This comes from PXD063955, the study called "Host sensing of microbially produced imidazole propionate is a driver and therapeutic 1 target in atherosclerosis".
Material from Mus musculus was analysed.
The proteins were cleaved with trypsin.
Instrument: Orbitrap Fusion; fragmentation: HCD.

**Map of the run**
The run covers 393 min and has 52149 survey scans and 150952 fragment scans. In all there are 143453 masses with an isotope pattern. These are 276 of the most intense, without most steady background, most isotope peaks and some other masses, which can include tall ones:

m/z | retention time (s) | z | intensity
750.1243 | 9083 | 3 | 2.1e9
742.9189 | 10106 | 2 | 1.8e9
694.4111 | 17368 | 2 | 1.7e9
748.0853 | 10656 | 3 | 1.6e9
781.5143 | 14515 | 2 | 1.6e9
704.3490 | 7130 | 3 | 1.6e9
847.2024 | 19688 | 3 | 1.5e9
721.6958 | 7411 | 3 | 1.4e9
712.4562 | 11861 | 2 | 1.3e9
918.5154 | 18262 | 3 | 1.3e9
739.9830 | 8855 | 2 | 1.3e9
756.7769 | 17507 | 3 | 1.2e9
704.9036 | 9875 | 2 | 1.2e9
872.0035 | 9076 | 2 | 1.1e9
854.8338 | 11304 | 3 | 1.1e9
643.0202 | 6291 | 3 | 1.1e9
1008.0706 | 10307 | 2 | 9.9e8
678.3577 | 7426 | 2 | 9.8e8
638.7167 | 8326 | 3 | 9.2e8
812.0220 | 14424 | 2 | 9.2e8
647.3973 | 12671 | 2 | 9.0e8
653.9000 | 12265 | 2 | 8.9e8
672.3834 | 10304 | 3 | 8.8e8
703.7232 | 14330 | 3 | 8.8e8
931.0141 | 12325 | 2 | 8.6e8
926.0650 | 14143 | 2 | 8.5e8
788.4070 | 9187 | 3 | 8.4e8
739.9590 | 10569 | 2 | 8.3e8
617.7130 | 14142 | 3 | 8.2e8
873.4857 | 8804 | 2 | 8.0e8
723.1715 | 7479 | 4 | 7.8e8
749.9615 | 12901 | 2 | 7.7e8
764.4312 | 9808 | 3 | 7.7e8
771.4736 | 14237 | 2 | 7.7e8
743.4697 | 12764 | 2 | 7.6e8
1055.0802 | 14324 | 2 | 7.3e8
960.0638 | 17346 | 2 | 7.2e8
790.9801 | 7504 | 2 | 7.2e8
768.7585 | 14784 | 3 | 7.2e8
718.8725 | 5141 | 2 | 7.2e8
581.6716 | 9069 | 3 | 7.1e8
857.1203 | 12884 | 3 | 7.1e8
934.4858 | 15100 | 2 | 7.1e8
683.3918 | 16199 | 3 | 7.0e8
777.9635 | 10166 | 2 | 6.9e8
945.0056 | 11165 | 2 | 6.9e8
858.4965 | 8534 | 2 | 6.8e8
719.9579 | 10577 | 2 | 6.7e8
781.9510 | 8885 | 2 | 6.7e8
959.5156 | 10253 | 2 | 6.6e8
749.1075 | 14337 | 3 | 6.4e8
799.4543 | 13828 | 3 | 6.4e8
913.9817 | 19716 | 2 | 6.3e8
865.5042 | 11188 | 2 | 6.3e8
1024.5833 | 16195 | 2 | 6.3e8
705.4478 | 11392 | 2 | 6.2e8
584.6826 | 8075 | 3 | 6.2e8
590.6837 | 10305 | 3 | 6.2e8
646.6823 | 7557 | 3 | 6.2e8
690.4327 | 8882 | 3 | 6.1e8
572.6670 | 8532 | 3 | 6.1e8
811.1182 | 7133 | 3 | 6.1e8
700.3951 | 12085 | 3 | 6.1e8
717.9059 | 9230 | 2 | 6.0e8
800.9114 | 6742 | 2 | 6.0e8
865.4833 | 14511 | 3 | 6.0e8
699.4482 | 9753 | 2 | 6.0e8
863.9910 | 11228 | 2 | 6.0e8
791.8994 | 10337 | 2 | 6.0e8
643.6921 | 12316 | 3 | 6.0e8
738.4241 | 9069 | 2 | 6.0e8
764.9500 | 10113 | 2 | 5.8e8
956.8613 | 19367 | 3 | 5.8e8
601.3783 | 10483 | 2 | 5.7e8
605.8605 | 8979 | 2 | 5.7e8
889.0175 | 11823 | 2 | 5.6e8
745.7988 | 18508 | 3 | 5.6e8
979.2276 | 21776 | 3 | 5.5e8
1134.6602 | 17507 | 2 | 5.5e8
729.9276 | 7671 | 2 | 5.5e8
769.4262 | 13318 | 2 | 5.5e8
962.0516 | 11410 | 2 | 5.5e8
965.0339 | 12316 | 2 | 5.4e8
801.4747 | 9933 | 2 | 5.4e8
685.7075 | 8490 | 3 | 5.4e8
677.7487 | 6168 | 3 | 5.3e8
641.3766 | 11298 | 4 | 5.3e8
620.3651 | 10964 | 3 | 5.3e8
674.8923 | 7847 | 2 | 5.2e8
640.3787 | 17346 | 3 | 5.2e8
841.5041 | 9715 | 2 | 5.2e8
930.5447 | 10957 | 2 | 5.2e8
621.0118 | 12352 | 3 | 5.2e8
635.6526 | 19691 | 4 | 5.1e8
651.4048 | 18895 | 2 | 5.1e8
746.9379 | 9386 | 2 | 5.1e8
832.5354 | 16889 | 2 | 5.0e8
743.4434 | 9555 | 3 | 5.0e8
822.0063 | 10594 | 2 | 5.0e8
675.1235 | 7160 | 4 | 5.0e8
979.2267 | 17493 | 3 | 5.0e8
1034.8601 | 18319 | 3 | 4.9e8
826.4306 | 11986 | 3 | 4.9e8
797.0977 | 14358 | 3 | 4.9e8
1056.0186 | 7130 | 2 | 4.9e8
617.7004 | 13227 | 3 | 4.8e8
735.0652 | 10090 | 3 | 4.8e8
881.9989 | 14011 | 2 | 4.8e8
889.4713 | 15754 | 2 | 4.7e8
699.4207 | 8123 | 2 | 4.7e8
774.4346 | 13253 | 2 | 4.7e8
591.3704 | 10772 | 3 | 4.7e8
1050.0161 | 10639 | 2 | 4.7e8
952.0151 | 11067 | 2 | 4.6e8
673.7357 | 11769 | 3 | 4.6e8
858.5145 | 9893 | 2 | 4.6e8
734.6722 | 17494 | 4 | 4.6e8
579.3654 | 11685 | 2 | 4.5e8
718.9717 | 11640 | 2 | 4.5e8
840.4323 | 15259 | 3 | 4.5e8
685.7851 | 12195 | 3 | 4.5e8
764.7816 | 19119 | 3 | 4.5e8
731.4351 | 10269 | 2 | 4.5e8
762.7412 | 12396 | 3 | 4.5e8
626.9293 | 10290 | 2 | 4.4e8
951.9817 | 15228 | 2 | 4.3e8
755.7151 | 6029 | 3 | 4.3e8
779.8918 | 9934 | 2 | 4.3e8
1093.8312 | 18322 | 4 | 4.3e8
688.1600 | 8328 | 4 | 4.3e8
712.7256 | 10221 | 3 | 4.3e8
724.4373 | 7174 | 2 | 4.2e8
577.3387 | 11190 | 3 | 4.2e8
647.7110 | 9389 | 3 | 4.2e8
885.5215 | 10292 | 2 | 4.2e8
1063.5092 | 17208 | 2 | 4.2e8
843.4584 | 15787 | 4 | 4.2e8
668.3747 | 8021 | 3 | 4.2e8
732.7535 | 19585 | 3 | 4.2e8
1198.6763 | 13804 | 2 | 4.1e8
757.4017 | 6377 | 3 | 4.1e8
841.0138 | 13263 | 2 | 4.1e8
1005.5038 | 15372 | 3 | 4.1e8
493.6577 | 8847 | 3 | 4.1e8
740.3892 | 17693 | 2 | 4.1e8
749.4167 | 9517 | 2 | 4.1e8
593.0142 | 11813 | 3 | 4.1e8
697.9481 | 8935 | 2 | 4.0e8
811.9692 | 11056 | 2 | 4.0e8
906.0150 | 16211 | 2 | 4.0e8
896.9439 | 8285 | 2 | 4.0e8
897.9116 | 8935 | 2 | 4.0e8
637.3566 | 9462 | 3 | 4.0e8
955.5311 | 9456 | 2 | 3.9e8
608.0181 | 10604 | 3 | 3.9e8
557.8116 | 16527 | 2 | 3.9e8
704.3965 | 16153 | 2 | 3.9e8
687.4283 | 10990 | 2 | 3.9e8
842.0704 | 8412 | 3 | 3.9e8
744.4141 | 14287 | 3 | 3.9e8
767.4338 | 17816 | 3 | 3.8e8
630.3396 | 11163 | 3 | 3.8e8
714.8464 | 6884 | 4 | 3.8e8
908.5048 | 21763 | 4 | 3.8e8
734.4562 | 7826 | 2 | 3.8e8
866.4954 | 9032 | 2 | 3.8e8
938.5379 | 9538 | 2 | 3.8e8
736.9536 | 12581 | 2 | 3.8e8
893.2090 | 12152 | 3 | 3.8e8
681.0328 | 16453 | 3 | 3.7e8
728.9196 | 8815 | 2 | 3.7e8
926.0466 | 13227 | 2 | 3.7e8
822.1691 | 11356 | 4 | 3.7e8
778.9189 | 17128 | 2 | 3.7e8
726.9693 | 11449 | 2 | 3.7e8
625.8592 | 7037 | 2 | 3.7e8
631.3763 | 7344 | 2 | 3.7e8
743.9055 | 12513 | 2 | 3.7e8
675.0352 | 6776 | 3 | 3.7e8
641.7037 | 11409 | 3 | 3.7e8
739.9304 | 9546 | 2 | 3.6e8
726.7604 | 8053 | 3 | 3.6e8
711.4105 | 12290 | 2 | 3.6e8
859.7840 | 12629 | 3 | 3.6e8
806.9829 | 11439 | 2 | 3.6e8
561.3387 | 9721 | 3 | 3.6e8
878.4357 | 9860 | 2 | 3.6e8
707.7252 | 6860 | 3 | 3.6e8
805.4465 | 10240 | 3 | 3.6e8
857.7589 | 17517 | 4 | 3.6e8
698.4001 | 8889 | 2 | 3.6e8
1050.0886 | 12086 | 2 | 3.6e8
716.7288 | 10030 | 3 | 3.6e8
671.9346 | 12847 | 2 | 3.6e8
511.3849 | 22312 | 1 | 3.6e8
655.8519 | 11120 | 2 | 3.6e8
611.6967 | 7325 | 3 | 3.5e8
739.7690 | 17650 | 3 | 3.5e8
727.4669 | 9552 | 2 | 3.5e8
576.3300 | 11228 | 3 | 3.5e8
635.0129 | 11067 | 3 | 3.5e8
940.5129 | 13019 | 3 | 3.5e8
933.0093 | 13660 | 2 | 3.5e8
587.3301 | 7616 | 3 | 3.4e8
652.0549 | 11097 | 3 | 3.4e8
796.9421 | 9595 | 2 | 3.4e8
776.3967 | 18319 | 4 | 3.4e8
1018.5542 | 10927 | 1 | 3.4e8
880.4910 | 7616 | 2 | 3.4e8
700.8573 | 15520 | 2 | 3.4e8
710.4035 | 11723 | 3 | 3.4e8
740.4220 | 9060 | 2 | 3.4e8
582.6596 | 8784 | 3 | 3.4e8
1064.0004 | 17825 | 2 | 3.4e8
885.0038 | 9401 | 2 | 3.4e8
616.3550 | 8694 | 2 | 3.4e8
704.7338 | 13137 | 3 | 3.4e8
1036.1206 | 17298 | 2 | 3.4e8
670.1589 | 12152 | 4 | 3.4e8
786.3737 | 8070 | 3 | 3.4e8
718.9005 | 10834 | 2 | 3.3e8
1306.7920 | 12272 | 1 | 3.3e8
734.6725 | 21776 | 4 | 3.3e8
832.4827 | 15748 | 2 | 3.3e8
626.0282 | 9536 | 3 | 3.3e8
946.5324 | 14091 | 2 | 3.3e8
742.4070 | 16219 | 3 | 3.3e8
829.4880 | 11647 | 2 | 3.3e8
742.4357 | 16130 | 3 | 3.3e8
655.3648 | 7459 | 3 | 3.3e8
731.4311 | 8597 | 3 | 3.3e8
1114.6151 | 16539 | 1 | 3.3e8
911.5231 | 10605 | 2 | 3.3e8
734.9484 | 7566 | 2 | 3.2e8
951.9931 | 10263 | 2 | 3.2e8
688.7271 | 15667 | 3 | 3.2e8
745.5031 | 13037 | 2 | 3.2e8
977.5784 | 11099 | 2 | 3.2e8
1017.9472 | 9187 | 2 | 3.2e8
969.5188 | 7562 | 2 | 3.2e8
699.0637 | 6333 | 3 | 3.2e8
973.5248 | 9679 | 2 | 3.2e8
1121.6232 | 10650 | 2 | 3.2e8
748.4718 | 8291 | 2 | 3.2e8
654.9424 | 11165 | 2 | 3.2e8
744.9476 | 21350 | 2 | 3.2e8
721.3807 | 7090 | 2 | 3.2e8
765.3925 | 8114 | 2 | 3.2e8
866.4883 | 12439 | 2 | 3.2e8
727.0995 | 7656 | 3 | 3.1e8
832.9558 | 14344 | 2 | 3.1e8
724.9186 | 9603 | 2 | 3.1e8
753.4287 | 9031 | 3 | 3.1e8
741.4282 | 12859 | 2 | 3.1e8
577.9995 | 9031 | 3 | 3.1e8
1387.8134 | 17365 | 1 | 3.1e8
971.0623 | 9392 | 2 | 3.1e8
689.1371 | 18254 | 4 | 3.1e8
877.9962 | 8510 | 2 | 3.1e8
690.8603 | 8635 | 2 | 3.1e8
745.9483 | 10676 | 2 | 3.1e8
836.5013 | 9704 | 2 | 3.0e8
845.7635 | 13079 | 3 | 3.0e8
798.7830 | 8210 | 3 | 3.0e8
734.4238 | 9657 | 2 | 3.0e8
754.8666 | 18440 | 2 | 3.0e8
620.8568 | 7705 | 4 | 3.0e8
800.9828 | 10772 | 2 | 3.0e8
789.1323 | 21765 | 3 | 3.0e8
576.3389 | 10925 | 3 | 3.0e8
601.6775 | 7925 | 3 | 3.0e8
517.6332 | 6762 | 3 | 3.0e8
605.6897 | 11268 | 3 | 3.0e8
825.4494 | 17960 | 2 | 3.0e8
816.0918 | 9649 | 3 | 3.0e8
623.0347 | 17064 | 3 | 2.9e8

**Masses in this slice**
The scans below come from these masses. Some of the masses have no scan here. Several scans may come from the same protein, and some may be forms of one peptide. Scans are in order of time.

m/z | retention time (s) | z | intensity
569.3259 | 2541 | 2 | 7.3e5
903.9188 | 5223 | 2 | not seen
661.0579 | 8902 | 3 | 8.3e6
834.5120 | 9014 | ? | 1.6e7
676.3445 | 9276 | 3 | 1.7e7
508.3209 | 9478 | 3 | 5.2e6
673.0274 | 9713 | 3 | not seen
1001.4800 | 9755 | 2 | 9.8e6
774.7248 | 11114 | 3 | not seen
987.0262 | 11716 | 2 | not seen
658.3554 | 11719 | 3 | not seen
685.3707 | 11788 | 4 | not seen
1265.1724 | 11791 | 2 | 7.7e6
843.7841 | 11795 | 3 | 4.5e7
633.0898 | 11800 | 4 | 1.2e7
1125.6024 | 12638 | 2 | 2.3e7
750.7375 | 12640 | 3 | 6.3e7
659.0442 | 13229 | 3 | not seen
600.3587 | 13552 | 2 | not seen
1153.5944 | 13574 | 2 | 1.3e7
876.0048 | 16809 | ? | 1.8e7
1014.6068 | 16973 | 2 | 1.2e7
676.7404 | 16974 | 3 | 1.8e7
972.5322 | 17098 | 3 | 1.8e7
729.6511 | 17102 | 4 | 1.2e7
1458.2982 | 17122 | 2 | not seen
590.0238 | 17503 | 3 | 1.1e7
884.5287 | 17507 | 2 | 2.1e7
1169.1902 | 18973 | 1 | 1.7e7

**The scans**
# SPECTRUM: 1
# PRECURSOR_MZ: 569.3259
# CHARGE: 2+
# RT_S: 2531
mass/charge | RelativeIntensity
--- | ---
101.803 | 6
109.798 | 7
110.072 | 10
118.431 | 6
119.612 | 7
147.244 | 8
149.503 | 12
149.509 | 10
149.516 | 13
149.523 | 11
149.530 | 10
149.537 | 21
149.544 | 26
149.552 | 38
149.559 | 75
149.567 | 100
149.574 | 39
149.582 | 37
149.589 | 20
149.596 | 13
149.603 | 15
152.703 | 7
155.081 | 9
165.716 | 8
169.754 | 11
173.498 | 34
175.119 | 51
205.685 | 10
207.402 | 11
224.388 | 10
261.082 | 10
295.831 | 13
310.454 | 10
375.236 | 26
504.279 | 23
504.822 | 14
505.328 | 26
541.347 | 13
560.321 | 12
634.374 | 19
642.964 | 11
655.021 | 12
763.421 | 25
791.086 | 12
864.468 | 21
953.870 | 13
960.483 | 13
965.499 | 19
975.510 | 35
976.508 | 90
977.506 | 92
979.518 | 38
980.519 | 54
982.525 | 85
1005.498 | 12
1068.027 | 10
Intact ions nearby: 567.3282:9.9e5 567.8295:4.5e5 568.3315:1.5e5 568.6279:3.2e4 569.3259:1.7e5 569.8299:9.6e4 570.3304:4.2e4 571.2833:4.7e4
Proposed peptide: [TMTpro]-TVEETVR
Estimated confidence: 0.50
Competing matches: none found
Peak annotations: {"y1": 175.119, "y3": 375.236, "y4": 504.279, "b2": 505.328, "b3": 634.374, "b4": 763.421, "b5": 864.468, "prec-H2O++": 560.321}

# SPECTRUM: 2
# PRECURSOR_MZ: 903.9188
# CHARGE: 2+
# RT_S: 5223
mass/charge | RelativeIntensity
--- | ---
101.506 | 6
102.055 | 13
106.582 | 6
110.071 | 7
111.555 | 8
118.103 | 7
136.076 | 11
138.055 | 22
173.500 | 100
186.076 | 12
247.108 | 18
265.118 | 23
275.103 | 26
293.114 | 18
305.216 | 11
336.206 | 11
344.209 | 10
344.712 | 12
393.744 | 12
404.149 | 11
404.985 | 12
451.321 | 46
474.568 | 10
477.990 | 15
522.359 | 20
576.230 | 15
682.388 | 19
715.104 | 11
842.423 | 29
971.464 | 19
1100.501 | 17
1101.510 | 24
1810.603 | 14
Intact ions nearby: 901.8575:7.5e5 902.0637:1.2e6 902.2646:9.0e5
Proposed peptide: unidentified

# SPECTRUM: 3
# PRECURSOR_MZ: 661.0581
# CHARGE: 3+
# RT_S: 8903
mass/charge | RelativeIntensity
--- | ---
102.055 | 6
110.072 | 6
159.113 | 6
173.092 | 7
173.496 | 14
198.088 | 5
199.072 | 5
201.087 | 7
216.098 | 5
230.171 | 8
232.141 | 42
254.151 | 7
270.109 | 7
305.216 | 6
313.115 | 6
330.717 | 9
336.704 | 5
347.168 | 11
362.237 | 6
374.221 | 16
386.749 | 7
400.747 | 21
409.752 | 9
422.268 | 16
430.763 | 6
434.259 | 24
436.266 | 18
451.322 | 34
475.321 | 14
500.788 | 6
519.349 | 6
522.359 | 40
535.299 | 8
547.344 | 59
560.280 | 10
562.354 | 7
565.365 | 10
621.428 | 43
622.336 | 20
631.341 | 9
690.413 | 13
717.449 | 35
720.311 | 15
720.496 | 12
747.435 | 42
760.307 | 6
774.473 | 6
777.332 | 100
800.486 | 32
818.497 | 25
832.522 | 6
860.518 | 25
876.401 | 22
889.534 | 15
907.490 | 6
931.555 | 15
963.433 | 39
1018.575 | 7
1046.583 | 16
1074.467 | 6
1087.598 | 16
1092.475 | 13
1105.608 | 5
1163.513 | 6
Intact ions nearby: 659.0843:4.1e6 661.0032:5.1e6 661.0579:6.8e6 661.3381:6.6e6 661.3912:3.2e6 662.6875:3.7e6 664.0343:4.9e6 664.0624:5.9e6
Proposed peptide: [TMTpro]-GISQGLADNTVVAK[TMTpro]
Estimated confidence: 0.99
Competing matches: none found
Peak annotations: {"y1": 451.322, "y2": 522.359, "y3": 621.428, "y4": 720.496, "b1": 362.237, "b2": 475.321, "b3": 562.354, "b4": 690.413, "b5": 747.435, "b6": 860.518, "b7": 931.555, "b8": 1046.583, "a6": 832.522, "cleaved tag": 305.216}

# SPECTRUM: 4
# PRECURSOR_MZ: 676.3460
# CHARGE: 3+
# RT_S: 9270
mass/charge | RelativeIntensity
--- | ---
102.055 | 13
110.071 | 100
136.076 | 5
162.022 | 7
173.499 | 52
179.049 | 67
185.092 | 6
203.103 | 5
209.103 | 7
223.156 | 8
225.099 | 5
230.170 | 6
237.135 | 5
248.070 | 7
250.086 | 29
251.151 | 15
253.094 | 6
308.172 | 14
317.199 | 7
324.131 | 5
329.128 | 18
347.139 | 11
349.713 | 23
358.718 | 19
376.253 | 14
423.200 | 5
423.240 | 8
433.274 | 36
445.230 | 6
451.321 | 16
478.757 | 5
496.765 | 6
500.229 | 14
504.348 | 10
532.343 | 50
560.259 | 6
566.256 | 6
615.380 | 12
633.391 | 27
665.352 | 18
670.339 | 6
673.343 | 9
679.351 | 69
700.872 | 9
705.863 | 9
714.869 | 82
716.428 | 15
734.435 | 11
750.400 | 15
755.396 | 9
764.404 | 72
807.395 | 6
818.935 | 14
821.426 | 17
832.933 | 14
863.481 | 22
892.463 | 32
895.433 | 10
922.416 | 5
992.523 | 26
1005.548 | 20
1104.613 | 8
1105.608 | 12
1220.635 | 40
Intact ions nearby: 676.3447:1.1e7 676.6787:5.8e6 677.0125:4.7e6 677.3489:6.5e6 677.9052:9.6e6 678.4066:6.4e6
Proposed peptide: [TMTpro]-AGVTTEEIDHAVHLAC[Carbamidomethyl]
Estimated confidence: 0.99
Competing matches: none found
Peak annotations: {"y1": 179.049, "y2": 250.086, "y4": 500.229, "y6": 670.339, "y7": 807.395, "y8": 922.416, "b1": 376.253, "b2": 433.274, "b3": 532.343, "b4": 633.391, "b5": 734.435, "b6": 863.481, "b7": 992.523, "b8": 1105.608, "b9": 1220.635, "b10++": 679.351, "b11++": 714.869, "b12++": 764.404, "b13++": 832.933, "b4-H2O": 615.380, "b5-H2O": 716.428, "b11-H2O++": 705.863, "b12-H2O++": 755.396, "a3": 504.348, "TT-H2O internal": 185.092, "TT internal": 203.103, "HA internal": 209.103, "HL-CO internal": 223.156, "DH-CO internal": 225.099, "VH internal": 237.135, "HL internal": 251.151, "DH internal": 253.094, "HAV internal": 308.172, "DHA internal": 324.131, "DHAV internal": 423.200, "HAVH internal": 445.230, "E immonium": 102.055, "H immonium": 110.071}

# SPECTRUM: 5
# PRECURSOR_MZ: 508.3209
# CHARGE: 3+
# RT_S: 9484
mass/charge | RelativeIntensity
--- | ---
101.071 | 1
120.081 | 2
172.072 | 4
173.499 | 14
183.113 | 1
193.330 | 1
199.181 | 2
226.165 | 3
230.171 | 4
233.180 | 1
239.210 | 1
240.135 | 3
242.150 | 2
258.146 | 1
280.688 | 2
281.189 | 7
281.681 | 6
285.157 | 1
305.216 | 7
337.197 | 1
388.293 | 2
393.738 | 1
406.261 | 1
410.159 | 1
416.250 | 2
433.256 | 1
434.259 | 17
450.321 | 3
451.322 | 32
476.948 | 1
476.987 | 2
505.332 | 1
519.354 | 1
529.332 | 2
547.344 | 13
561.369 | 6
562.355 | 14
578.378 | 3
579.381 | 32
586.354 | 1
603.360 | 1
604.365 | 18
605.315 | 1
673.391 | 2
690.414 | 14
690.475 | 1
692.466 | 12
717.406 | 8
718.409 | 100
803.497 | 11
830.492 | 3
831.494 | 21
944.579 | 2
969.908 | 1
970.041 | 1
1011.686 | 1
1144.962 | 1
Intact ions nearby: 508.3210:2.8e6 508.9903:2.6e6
Proposed peptide: [TMTpro]-ELGNIIQK[TMTpro]
Estimated confidence: 0.99
Competing matches: none found
Peak annotations: {"y1": 451.322, "y1++": 226.165, "y2": 579.381, "y3": 692.466, "b1": 434.259, "b2": 547.344, "b3": 604.365, "b4": 718.409, "b5": 831.494, "b6": 944.579, "y2-H2O": 561.369, "y2-NH3": 562.355, "y2-NH3++": 281.681, "b2-H2O": 529.332, "b3-H2O": 586.354, "a1": 406.261, "a2": 519.354, "a4": 690.414, "a5": 803.497, "GN internal": 172.072, "IQ internal": 242.150, "LGN internal": 285.157, "Q immonium": 101.071, "cleaved tag": 305.216}

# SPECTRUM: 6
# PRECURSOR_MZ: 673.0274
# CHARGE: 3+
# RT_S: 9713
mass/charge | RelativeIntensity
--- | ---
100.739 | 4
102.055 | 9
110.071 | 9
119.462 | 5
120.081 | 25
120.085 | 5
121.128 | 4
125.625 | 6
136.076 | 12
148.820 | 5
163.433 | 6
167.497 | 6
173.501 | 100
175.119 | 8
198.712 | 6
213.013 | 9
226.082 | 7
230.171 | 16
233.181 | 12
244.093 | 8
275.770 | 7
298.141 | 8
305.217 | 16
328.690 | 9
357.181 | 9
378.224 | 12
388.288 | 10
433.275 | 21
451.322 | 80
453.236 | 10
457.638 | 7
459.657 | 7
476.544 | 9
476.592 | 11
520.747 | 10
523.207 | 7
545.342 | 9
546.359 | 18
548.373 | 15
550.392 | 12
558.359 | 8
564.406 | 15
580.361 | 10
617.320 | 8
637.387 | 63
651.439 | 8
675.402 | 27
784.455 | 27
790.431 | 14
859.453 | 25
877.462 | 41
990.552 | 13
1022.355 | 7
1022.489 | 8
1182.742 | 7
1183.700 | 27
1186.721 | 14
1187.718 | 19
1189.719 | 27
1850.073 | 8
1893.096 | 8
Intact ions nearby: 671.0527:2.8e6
Proposed peptide: [TMTpro]-QLEN[Deamidated]SLNEFGEK[TMTpro]
Estimated confidence: 0.99
Competing matches: none found
Peak annotations: {"y1": 451.322, "y2": 580.361, "y3": 637.387, "y4": 784.455, "b1": 433.275, "b2": 546.359, "b3": 675.402, "b4": 790.431, "b5": 877.462, "b6": 990.552, "b5-H2O": 859.453, "LNE internal": 357.181, "E immonium": 102.055, "F immonium": 120.081, "cleaved tag": 305.217}

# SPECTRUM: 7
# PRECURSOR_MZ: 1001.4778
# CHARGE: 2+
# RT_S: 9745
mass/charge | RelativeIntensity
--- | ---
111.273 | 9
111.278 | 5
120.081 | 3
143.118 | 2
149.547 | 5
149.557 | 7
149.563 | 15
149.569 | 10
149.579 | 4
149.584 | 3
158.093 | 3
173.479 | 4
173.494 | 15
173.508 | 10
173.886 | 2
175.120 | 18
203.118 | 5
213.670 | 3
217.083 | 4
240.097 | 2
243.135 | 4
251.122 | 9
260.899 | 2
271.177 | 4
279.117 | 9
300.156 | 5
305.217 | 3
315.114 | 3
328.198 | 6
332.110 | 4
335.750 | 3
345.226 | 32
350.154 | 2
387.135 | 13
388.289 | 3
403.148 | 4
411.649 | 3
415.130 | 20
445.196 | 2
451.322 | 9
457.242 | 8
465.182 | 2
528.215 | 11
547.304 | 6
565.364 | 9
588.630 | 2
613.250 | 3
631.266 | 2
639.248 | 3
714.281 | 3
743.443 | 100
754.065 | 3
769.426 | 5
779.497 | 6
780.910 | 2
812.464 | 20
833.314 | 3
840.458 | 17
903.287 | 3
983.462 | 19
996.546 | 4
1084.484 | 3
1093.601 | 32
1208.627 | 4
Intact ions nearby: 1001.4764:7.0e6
Proposed peptide: FMADTDLDPGC[Carbamidomethyl]TLNK[TMTpro]
Estimated confidence: 0.99
Competing matches: none found
Peak annotations: {"y1": 451.322, "y2": 565.364, "y4": 779.497, "y6": 996.546, "y7": 1093.601, "y7++": 547.304, "y8": 1208.627, "b2": 279.117, "b3": 350.154, "b4": 465.182, "a2": 251.122, "F immonium": 120.081, "cleaved tag": 305.217}

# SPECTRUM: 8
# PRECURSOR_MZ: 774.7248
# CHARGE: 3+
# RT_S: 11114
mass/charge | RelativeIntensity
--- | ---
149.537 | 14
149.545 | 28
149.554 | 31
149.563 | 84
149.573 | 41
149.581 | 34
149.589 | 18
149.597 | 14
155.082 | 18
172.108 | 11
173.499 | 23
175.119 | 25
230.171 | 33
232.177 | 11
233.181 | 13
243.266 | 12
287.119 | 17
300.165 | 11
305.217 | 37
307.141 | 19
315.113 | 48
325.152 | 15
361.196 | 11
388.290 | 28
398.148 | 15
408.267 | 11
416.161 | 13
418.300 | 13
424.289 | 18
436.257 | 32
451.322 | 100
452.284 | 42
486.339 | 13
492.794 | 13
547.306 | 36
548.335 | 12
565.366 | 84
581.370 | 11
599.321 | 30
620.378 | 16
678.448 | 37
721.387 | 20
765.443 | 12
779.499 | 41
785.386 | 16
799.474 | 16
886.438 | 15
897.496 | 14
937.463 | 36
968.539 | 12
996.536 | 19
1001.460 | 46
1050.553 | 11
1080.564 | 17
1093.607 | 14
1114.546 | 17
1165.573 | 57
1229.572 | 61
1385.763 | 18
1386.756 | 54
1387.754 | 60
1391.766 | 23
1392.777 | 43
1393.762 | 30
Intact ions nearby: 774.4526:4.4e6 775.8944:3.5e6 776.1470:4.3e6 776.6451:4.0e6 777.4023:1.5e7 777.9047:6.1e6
Against scan 7, the neutral mass is about 320.21 Da heavier. Shared peaks include that scan's y1, y2, y4, y7 and y7++. Moved by the same mass: scan 7's b2 to 599.321, b4 to 785.386.
Proposed peptide: [TMTpro]-FM[Oxidation]ADTDLDPGC[Carbamidomethyl]TLNK[TMTpro]
Estimated confidence: 0.99
Competing matches: none found
Peak annotations: {"y1": 451.322, "y2": 565.366, "y3": 678.448, "y4": 779.499, "y7": 1093.607, "y7++": 547.306, "b1": 452.284, "b2": 599.321, "b4": 785.386, "b5": 886.438, "b6": 1001.460, "b7": 1114.546, "b8": 1229.572, "y2-NH3": 548.335, "b4-CH4SO": 721.387, "b6-CH4SO": 937.463, "b7-CH4SO": 1050.553, "b8-CH4SO": 1165.573, "a1": 424.289, "PGC[Carbamidomethyl] internal": 315.113, "PGC[Carbamidomethyl]T internal": 416.161, "cleaved tag": 305.217}

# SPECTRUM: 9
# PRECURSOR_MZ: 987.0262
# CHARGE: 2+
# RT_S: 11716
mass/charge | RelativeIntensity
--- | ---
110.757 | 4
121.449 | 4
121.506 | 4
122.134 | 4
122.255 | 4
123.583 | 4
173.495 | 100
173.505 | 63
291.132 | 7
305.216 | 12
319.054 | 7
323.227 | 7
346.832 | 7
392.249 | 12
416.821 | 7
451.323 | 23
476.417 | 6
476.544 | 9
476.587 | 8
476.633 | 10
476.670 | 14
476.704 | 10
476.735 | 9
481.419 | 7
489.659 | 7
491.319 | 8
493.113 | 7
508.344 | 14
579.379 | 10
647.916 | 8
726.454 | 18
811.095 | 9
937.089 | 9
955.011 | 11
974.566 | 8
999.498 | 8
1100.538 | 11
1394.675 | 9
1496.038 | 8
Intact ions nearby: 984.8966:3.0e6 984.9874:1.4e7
Proposed peptide: [TMTpro]-SVC[Carbamidomethyl]GYQTFFAGK[TMTpro]
Estimated confidence: 0.99
Competing matches: none found
Peak annotations: {"y1": 451.323, "y2": 508.344, "y3": 579.379, "y4": 726.454, "y6": 974.566, "b1": 392.249, "b2": 491.319, "b6": 999.498, "b7": 1100.538, "b9": 1394.675, "cleaved tag": 305.216}

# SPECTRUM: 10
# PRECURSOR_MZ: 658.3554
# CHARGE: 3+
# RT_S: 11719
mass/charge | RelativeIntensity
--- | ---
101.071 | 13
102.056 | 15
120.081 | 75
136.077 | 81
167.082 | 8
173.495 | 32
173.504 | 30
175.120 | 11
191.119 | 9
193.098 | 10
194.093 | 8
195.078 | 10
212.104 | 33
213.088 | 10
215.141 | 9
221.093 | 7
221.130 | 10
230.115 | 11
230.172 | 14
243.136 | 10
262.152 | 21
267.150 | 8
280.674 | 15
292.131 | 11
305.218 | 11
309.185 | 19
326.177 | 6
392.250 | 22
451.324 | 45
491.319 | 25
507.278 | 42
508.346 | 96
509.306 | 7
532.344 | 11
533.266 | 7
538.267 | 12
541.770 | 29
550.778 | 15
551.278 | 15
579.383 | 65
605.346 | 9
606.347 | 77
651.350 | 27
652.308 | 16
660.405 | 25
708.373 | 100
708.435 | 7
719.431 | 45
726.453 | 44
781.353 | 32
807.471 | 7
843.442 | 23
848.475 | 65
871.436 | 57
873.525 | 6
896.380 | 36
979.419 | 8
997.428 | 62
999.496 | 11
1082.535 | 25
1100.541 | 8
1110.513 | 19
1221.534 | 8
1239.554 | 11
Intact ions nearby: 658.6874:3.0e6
The same neutral mass as scan 9, at another charge and at about the same time. Shared peaks include that scan's b1, b2, b6, b7, y1, y2, y3 and y4.
Proposed peptide: [TMTpro]-SVC[Carbamidomethyl]GYQTFFAGK[TMTpro]
Estimated confidence: 0.99
Competing matches: none found
Peak annotations: {"y1": 451.324, "y2": 508.346, "y3": 579.383, "y4": 726.453, "y5": 873.525, "b1": 392.250, "b2": 491.319, "b3": 651.350, "b4": 708.373, "b5": 871.436, "b6": 999.496, "b7": 1100.541, "b7-H2O": 1082.535, "a5": 843.442, "GY-CO internal": 193.098, "QT-H2O internal": 212.104, "GY internal": 221.093, "QT internal": 230.115, "YQ internal": 292.131, "Q immonium": 101.071, "F immonium": 120.081, "Y immonium": 136.077, "cleaved tag": 305.218}

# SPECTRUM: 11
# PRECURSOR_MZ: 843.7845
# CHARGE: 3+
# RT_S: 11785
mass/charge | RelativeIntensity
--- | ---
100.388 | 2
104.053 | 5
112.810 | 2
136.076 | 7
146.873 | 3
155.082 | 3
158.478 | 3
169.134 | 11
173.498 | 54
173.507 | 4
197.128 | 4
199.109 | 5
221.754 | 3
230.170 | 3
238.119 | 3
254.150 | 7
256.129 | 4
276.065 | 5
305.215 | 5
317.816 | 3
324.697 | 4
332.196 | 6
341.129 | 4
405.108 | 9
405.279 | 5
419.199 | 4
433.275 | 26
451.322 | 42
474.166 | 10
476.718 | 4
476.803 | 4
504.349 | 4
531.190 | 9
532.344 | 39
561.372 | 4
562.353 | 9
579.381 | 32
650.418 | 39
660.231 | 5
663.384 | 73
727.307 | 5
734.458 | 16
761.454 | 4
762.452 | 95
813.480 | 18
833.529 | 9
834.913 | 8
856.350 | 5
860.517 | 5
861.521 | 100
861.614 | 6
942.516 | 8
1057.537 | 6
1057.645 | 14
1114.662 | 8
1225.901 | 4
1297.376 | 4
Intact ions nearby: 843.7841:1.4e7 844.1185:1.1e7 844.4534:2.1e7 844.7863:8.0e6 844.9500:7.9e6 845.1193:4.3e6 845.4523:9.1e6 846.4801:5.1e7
Proposed peptide: [TMTpro]-QVMVVPVGPTC[Carbamidomethyl]DEYAQK[TMTpro]
Estimated confidence: 0.99
Competing matches: none found
Peak annotations: {"y1": 451.322, "y2": 579.381, "y3": 650.418, "y4": 813.480, "y5": 942.516, "y12++": 834.913, "b1": 433.275, "b2": 532.344, "b3": 663.384, "b4": 762.452, "b5": 861.521, "b7": 1057.645, "b8": 1114.662, "y2-H2O": 561.372, "y2-NH3": 562.353, "a1": 405.279, "a2": 504.349, "a4": 734.458, "a5": 833.529, "GP internal": 155.082, "VP-CO internal": 169.134, "VP internal": 197.128, "PT internal": 199.109, "GPT-H2O internal": 238.119, "PVG internal": 254.150, "GPT internal": 256.129, "C[Carbamidomethyl]D internal": 276.065, "C[Carbamidomethyl]DE internal": 405.108, "PTC[Carbamidomethyl]D internal": 474.166, "M immonium": 104.053, "Y immonium": 136.076, "cleaved tag": 305.215}

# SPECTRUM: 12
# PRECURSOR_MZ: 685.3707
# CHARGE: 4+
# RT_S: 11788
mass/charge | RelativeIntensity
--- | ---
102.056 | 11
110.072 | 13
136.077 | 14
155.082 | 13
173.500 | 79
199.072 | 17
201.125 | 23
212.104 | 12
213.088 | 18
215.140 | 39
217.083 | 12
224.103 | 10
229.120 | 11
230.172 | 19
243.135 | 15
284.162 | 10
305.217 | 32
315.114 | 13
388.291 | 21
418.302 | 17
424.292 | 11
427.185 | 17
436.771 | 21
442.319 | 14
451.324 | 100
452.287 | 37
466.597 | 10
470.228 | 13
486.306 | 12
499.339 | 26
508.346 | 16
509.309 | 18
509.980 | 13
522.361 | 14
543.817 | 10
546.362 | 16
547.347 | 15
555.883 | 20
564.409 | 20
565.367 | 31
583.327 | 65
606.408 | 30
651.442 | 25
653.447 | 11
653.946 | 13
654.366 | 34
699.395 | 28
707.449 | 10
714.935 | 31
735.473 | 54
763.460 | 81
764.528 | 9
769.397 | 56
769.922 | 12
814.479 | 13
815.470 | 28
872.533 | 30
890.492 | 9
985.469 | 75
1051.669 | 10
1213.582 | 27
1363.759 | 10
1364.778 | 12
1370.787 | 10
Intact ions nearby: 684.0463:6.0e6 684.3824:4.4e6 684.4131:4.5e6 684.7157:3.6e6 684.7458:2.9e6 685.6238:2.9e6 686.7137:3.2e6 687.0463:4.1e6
Proposed peptide: [TMTpro]-FMADTDLDPGC[Carbamidomethyl]TLNK[TMTpro]K[TMTpro]
Estimated confidence: 0.99
Competing matches: none found
Peak annotations: {"y1": 451.324, "y2++": 442.319, "y3++": 499.339, "y4++": 555.883, "y5++": 606.408, "y7++": 714.935, "y8++": 763.460, "y8+++": 509.309, "b1": 452.287, "b2": 583.327, "b3": 654.366, "b4": 769.397, "b6": 985.469, "b8": 1213.582, "a1": 424.292, "PG internal": 155.082, "DT-H2O internal": 199.072, "DL-CO internal": 201.125, "DP internal": 213.088, "TL internal": 215.140, "DT internal": 217.083, "DL internal": 229.120, "PGC[Carbamidomethyl] internal": 315.114, "cleaved tag": 305.217}

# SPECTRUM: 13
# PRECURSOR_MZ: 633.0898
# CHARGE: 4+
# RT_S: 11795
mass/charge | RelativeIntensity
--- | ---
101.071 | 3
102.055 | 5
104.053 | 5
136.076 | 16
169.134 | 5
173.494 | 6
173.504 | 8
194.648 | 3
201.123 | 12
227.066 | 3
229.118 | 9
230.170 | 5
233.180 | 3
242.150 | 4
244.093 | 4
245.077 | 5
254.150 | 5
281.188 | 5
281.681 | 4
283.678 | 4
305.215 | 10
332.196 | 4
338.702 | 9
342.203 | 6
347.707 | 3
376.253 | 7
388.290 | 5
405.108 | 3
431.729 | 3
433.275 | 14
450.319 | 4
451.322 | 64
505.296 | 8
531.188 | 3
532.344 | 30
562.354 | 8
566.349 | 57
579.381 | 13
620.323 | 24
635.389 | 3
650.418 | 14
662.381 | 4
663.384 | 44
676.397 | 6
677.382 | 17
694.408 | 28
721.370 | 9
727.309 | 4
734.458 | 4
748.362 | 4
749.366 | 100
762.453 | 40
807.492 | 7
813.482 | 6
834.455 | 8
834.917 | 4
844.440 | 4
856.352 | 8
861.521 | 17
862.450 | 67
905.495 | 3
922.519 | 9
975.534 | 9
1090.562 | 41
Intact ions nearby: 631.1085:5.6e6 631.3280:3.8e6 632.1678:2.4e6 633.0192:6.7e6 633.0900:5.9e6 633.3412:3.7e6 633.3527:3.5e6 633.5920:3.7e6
Same neutral mass as scan 11, in a different charge state and at about the same time. Shared peaks include scan 11's b3, b4, b5, y1, y2, y3, y4 and y12++.
Proposed peptide: [TMTpro]-QVMVVPVGPTC[Carbamidomethyl]DEYAQK[TMTpro]
Estimated confidence: 0.99
Competing matches: none found
Peak annotations: {"y1": 451.322, "y2": 579.381, "y3": 650.418, "y4": 813.482, "y12++": 834.917, "b1": 433.275, "b2": 532.344, "b3": 663.384, "b4": 762.453, "b5": 861.521, "y2-NH3": 562.354, "y2-NH3++": 281.681, "a3": 635.389, "a4": 734.458, "PVG internal": 254.150, "C[Carbamidomethyl]DE internal": 405.108, "Q immonium": 101.071, "E immonium": 102.055, "M immonium": 104.053, "Y immonium": 136.076, "cleaved tag": 305.215}
Further peaks fit a co-eluting peptide: [TMTpro]-AEDELLDLQDK[TMTpro] [z=3] - b2 505.296, y2 566.349, b3 620.323, y3 694.408, b4 749.366, y4 807.492, b5 862.450, y5 922.519, b6 975.534, b7 1090.562

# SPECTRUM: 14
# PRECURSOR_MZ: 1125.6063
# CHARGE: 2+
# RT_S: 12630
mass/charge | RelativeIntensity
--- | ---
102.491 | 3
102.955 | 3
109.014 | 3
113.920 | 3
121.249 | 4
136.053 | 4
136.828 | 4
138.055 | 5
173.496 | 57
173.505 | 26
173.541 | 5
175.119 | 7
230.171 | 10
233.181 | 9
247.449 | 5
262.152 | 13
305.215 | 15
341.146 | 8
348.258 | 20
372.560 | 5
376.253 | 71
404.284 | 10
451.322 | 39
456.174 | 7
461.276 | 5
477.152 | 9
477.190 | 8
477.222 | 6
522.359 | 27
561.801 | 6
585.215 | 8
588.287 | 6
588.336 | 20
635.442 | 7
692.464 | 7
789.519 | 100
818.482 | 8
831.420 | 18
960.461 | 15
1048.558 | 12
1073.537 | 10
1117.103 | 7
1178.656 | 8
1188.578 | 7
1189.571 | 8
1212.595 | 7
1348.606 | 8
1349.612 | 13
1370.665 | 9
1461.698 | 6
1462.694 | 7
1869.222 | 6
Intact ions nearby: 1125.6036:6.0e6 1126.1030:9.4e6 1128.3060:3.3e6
Proposed peptide: [TMTpro]-APDQDEIDC[Carbamidomethyl]LPGLAK[TMTpro]
Estimated confidence: 0.99
Competing matches: none found
Peak annotations: {"y1": 451.322, "y2": 522.359, "y3": 635.442, "y4": 692.464, "y5": 789.519, "b1": 376.253, "b3": 588.336, "b5": 831.420, "b6": 960.461, "b7": 1073.537, "b8": 1188.578, "b9": 1348.606, "b10": 1461.698, "a1": 348.258, "prec-NH3++": 1117.103, "PDQ internal": 341.146, "PDQD internal": 456.174, "PDQDE internal": 585.215, "cleaved tag": 305.215, "b8 M+1": 1189.571, "b10 M+1": 1462.694}

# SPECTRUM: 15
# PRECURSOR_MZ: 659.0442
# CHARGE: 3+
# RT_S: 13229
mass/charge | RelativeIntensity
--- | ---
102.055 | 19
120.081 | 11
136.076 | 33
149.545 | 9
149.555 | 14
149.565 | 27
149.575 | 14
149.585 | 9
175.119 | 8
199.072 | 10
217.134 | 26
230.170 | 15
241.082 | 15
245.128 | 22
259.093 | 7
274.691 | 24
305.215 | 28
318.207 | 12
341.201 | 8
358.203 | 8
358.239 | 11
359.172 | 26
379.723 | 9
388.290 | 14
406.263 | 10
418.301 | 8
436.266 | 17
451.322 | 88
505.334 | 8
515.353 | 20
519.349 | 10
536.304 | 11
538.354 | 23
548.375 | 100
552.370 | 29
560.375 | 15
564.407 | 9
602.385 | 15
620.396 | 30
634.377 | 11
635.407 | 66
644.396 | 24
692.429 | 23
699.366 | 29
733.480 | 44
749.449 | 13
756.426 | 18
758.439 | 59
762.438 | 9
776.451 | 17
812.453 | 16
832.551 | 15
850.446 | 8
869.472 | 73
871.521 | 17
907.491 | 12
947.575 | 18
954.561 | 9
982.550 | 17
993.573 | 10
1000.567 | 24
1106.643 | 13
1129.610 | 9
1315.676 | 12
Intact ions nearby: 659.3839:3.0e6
Proposed peptide: [TMTpro]-GSSYLGIPFNPSK[TMTpro]
Estimated confidence: 0.99
Competing matches: none found
Peak annotations: {"y1": 451.322, "y2": 538.354, "y3": 635.407, "y3++": 318.207, "y4": 749.449, "y6": 993.573, "b3": 536.304, "b4": 699.366, "b5": 812.453, "b6": 869.472, "b7": 982.550, "a7": 954.561, "PFN internal": 359.172, "F immonium": 120.081, "Y immonium": 136.076, "cleaved tag": 305.215}
Further peaks fit a co-eluting peptide: [TMTpro]-PLENLEEEGLPK[TMTpro] [z=3] - b2 515.353, y2 548.375, b3 644.396, b4 758.439, b5 871.521, b6 1000.567, b7 1129.610, b9 1315.676

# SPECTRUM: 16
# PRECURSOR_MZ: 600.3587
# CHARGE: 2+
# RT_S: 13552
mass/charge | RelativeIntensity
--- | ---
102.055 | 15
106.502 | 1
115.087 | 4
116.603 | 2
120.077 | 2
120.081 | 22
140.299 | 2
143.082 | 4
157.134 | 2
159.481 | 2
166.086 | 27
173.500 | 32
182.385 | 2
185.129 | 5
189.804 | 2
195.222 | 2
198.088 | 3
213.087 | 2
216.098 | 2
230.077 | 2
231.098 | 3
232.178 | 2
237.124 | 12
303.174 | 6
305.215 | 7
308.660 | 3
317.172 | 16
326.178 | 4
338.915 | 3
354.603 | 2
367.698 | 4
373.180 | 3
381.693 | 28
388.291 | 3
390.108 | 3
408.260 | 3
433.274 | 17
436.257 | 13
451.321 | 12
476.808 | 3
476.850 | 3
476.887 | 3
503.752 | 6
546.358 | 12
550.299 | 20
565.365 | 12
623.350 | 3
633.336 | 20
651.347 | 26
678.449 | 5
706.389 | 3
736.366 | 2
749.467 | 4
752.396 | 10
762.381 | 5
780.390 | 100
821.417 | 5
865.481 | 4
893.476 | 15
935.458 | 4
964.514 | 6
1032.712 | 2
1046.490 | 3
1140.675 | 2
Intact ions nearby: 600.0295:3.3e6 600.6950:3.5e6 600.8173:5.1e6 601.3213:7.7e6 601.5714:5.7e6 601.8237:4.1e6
Proposed peptide: unknown

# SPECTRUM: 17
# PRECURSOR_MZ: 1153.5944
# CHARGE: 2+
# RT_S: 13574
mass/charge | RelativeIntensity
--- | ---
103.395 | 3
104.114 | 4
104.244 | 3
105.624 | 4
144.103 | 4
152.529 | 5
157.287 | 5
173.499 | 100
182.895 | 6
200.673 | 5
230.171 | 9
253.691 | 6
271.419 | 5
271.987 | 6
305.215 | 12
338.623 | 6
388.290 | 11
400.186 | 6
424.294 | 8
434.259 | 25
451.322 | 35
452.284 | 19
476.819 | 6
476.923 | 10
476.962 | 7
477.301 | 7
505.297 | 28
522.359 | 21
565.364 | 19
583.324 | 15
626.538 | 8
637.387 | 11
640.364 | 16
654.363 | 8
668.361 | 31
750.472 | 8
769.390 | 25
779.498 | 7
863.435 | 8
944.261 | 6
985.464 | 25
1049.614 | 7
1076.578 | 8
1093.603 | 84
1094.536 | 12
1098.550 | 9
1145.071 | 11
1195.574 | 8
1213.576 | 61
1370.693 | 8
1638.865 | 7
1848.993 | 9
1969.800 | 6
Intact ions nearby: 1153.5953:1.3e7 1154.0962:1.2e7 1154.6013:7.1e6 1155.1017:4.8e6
Relative to scan 7, this peptide measures about 304.23 Da heavier. Shared peaks include scan 7's y1, y2, y4 and y7.
Proposed peptide: [TMTpro]-FMADTDLDPGC[Carbamidomethyl]TLNK[TMTpro]
Estimated confidence: 0.90
Competing matches: none found
Peak annotations: {"y1": 451.322, "y2": 565.364, "y4": 779.498, "y7": 1093.603, "b1": 452.284, "b2": 583.324, "b3": 654.363, "b4": 769.390, "b6": 985.464, "b7": 1098.550, "b8": 1213.576, "y7-NH3": 1076.578, "b8-H2O": 1195.574, "a1": 424.294, "prec-NH3++": 1145.071, "cleaved tag": 305.215}

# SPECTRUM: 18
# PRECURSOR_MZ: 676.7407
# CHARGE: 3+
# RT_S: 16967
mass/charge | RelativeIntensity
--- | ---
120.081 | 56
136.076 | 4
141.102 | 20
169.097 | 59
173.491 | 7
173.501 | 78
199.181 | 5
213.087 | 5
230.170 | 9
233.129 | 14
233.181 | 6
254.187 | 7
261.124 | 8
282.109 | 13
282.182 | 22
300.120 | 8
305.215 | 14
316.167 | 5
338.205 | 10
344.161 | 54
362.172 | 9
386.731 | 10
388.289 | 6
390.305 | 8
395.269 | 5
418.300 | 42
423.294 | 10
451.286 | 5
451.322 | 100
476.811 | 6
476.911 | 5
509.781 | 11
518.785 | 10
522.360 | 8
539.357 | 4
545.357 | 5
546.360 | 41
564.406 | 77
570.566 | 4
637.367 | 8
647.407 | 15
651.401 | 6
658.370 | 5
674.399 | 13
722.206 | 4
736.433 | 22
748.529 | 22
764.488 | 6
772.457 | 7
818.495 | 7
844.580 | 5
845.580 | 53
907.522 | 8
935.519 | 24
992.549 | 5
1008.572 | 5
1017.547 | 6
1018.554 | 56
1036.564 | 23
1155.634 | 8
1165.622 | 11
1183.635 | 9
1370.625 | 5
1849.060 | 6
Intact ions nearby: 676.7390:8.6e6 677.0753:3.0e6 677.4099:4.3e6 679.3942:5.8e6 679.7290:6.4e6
Proposed peptide: [TMTpro]-IQEPYTFPAILK[TMTpro]
Estimated confidence: 0.99
Competing matches: none found
Peak annotations: {"y1": 451.322, "y2": 564.406, "y4": 748.529, "y5": 845.580, "y5++": 423.294, "b1": 418.300, "b2": 546.360, "b4": 772.457, "b5": 935.519, "b6": 1036.564, "b7": 1183.635, "b3-NH3": 658.370, "b6-H2O": 1018.554, "b7-H2O": 1165.622, "a1": 390.305, "a3": 647.407, "a5": 907.522, "a6": 1008.572, "a7": 1155.634, "PA-CO internal": 141.102, "PA internal": 169.097, "PY-CO internal": 233.129, "PY internal": 261.124, "PAI internal": 282.182, "FPA internal": 316.167, "PYT-H2O internal": 344.161, "PYT internal": 362.172, "PAIL internal": 395.269, "F immonium": 120.081, "Y immonium": 136.076, "cleaved tag": 305.215}

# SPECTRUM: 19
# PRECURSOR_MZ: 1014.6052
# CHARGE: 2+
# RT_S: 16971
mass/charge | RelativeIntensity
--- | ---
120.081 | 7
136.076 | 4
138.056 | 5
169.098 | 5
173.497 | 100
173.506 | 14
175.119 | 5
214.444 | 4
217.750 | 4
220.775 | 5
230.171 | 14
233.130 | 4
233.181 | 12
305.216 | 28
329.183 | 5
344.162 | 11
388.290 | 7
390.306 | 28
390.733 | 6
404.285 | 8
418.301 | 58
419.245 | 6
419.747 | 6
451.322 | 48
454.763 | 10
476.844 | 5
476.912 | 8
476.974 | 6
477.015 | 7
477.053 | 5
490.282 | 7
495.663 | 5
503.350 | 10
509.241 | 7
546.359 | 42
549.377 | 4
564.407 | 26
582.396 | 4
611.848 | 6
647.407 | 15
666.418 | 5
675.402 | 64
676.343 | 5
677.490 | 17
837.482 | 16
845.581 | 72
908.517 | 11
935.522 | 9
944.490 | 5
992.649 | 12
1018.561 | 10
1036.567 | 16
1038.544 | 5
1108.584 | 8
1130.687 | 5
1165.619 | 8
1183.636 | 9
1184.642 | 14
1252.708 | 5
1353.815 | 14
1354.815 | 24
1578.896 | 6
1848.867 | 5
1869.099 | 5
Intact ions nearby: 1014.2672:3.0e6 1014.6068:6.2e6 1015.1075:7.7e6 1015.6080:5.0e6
Same neutral mass as scan 18, in a different charge state and at about the same time. Recurring here: scan 18's b1, b2, b5, b6, b7, y1, y2 and y5.
Proposed peptide: [TMTpro]-IQEPYTFPAILK[TMTpro]
Estimated confidence: 0.99
Competing matches: none found
Peak annotations: {"y1": 451.322, "y2": 564.407, "y3": 677.490, "y5": 845.581, "y6": 992.649, "y9": 1353.815, "b1": 418.301, "b2": 546.359, "b3": 675.402, "b5": 935.522, "b6": 1036.567, "b7": 1183.636, "b6-H2O": 1018.561, "b7-H2O": 1165.619, "a1": 390.306, "a3": 647.407, "PA internal": 169.098, "PYTF internal": 509.241, "F immonium": 120.081, "Y immonium": 136.076, "cleaved tag": 305.216, "b7 M+1": 1184.642}

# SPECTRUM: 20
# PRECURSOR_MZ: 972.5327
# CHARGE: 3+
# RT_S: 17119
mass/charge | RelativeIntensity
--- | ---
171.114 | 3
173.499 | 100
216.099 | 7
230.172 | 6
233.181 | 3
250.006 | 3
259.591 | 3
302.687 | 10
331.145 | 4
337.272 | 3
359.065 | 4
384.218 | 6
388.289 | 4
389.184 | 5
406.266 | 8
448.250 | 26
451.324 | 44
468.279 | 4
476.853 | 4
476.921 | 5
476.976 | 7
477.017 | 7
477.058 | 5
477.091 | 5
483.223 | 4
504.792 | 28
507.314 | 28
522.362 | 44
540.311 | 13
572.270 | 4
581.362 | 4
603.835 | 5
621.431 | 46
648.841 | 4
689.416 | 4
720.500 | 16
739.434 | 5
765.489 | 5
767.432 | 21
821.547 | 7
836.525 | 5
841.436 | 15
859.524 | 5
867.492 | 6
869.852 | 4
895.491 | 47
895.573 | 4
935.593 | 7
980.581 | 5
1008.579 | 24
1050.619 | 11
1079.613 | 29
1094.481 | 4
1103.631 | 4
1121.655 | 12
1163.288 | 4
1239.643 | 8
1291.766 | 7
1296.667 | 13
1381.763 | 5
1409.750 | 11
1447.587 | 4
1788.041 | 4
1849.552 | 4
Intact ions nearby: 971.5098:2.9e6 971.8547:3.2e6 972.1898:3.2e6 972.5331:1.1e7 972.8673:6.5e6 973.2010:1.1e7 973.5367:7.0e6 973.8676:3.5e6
Against scan 3, this peptide measures about 934.42 Da heavier. The peaks in common include scan 3's y1, y2, y3 and y4. Shifted by that mass: that scan's b1 to 1296.667 (b9 here), b2 to 1409.750 (b10 here).
Proposed peptide: [TMTpro]-TTPYQIAC[Carbamidomethyl]GISQGLADNTVVAK[TMTpro]
Estimated confidence: 0.99
Competing matches: none found
Peak annotations: {"y1": 451.324, "y2": 522.362, "y3": 621.431, "y4": 720.500, "y5": 821.547, "y6": 935.593, "y7": 1050.619, "y8": 1121.655, "y10": 1291.766, "b1": 406.266, "b2": 507.314, "b4": 767.432, "b5": 895.491, "b6": 1008.579, "b7": 1079.613, "b8": 1239.643, "b9": 1296.667, "b10": 1409.750, "a4": 739.434, "a5": 867.492, "a6": 980.581, "a10": 1381.763, "GI internal": 171.114, "SQ internal": 216.099, "C[Carbamidomethyl]GI internal": 331.145, "PYQ internal": 389.184}

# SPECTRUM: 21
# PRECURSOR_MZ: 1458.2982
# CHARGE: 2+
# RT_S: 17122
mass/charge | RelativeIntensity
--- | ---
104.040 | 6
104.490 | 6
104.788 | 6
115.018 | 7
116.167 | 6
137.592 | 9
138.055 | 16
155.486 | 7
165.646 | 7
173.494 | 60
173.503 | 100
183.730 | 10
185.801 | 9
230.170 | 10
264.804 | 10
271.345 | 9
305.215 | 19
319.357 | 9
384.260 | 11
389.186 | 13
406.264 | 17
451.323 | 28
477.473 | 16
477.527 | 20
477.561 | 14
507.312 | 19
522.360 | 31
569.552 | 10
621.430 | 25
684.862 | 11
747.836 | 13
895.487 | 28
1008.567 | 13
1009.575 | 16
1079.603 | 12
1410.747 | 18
The same neutral mass as scan 20, in a different charge state and at about the same time. Shared peaks include that scan's b1, b2, b5, b6, b7, y1, y2 and y3.
Proposed peptide: [TMTpro]-TTPYQIAC[Carbamidomethyl]GISQGLADNTVVAK[TMTpro]
Estimated confidence: 0.90
Competing matches: none found
Peak annotations: {"y1": 451.323, "y2": 522.360, "y3": 621.430, "b1": 406.264, "b2": 507.312, "b5": 895.487, "b6": 1008.567, "b7": 1079.603, "PYQ internal": 389.186, "cleaved tag": 305.215, "b6 M+1": 1009.575}

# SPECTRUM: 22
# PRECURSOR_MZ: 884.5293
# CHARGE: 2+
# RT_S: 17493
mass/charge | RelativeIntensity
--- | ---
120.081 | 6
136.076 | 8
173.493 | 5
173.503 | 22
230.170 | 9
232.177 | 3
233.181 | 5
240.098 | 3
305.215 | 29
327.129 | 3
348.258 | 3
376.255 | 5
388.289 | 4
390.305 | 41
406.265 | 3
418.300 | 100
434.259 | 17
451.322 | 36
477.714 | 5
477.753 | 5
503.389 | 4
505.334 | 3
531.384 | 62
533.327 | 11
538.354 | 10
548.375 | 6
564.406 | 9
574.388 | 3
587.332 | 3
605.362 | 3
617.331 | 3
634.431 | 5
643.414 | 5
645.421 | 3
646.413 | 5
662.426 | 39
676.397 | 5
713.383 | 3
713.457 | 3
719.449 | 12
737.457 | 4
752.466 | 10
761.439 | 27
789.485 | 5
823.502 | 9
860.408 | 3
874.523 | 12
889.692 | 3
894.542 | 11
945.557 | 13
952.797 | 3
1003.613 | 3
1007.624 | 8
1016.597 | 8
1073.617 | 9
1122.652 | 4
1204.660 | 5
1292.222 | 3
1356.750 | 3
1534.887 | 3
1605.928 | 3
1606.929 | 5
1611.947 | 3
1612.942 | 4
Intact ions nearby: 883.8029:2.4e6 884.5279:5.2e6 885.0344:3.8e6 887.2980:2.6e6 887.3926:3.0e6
Proposed peptide: [TMTpro]-EVLDIAAGMIK[TMTpro]
Estimated confidence: 0.99
Competing matches: none found
Peak annotations: {"y1": 451.322, "y2": 564.406, "y4": 752.466, "y5": 823.502, "y6": 894.542, "y7": 1007.624, "y8": 1122.652, "b1": 434.259, "b2": 533.327, "b3": 646.413, "b4": 761.439, "b5": 874.523, "b6": 945.557, "b7": 1016.597, "b8": 1073.617, "b9": 1204.660, "a1": 406.265, "a2": 505.334, "cleaved tag": 305.215}

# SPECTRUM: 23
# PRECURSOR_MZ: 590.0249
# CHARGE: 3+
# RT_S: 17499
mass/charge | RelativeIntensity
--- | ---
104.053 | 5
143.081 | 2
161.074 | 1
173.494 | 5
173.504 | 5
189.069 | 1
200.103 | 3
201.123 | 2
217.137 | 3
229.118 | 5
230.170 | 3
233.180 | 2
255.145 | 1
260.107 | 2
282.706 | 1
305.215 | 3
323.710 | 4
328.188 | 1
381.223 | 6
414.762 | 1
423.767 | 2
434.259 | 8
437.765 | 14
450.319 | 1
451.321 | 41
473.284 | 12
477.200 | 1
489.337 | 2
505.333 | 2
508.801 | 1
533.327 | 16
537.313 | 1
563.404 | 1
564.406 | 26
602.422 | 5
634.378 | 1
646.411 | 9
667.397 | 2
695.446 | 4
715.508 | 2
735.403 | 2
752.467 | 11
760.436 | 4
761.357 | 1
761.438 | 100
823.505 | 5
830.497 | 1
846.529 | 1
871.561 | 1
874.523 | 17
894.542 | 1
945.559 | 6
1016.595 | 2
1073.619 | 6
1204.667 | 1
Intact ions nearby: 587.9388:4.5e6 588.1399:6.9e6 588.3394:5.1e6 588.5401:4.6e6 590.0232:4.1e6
The same neutral mass as scan 22, at another charge and at about the same time. The peaks in common include scan 22's b7, b8, b9, y1, y2, y4, y5 and y6.
Proposed peptide: [TMTpro]-EVLDIAAGMIK[TMTpro]
Estimated confidence: 0.99
Competing matches: none found
Peak annotations: {"y1": 451.321, "y2": 564.406, "y2++": 282.706, "y3": 695.446, "y4": 752.467, "y5": 823.505, "y6": 894.542, "b1": 434.259, "b2": 533.327, "b3": 646.411, "b4": 761.438, "b5": 874.523, "b6": 945.559, "b7": 1016.595, "b8": 1073.619, "b9": 1204.667, "a2": 505.333, "a5": 846.529, "AA internal": 143.081, "GM-CO internal": 161.074, "GM internal": 189.069, "AAG internal": 200.103, "LD-CO internal": 201.123, "LD internal": 229.118, "AGM internal": 260.107, "VLD internal": 328.188, "M immonium": 104.053, "cleaved tag": 305.215}

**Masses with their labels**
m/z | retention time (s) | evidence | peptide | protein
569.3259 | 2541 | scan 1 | [TMTpro]-TVEETVR (uncertain) | Tars1, if the peptide is right
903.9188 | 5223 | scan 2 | unknown | -
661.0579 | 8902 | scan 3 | [TMTpro]-GISQGLADNTVVAK[TMTpro] | Tars1
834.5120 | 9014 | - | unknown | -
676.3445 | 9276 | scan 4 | [TMTpro]-AGVTTEEIDHAVHLAC[Carbamidomethyl] | Metap1
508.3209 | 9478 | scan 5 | [TMTpro]-ELGNIIQK[TMTpro] | Metap1
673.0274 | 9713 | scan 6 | [TMTpro]-QLEN[Deamidated]SLNEFGEK[TMTpro] | Tars1
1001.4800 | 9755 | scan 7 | FMADTDLDPGC[Carbamidomethyl]TLNK[TMTpro] | Tars1
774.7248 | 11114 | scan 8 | [TMTpro]-FM[Oxidation]ADTDLDPGC[Carbamidomethyl]TLNK[TMTpro] | Tars1
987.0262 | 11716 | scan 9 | [TMTpro]-SVC[Carbamidomethyl]GYQTFFAGK[TMTpro] | Gns
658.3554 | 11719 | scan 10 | [TMTpro]-SVC[Carbamidomethyl]GYQTFFAGK[TMTpro] | Gns
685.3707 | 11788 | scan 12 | [TMTpro]-FMADTDLDPGC[Carbamidomethyl]TLNK[TMTpro]K[TMTpro] | Tars1
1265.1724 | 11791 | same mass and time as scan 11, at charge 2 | [TMTpro]-QVMVVPVGPTC[Carbamidomethyl]DEYAQK[TMTpro] | Tars1
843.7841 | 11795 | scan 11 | [TMTpro]-QVMVVPVGPTC[Carbamidomethyl]DEYAQK[TMTpro] | Tars1
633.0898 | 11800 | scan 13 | [TMTpro]-QVMVVPVGPTC[Carbamidomethyl]DEYAQK[TMTpro] | Tars1
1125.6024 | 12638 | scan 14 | [TMTpro]-APDQDEIDC[Carbamidomethyl]LPGLAK[TMTpro] | Ctsa
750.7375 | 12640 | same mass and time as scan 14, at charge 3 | [TMTpro]-APDQDEIDC[Carbamidomethyl]LPGLAK[TMTpro] | Ctsa
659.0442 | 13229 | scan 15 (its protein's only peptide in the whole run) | [TMTpro]-GSSYLGIPFNPSK[TMTpro] | Pggt1b (rests on one peptide)
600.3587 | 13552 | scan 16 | unknown | -
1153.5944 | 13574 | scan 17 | [TMTpro]-FMADTDLDPGC[Carbamidomethyl]TLNK[TMTpro] | Tars1
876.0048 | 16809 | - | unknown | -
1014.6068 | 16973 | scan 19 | [TMTpro]-IQEPYTFPAILK[TMTpro] | Gns
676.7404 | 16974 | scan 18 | [TMTpro]-IQEPYTFPAILK[TMTpro] | Gns
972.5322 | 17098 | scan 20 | [TMTpro]-TTPYQIAC[Carbamidomethyl]GISQGLADNTVVAK[TMTpro] | Tars1
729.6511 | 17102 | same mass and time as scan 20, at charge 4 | [TMTpro]-TTPYQIAC[Carbamidomethyl]GISQGLADNTVVAK[TMTpro] | Tars1
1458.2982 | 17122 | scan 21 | [TMTpro]-TTPYQIAC[Carbamidomethyl]GISQGLADNTVVAK[TMTpro] | Tars1
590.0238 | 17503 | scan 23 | [TMTpro]-EVLDIAAGMIK[TMTpro] | Metap1
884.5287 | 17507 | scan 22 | [TMTpro]-EVLDIAAGMIK[TMTpro] | Metap1
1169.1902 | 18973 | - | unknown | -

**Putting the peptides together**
- Scans 3, 6, 7, 8, 11, 12, 13, 17, 20 and 21: 6 peptides of Threonine--tRNA ligase 1, cytoplasmic (Tars1, Q9D0R2). These scans cover residues 99-120, 517-528, 619-635 and 645-660 of its 722 residues. Scan 1 may belong here too.
- Scans 4, 5, 22 and 23: 3 peptides of Methionine aminopeptidase 1 (Metap1, Q8BP48). These scans cover residues 148-174 and 271-278 of its 386 residues.
- Scans 9, 10, 18 and 19: 2 peptides of N-acetylglucosamine-6-sulfatase (Gns, Q8BFR4). These scans cover residues 118-141 of its 544 residues.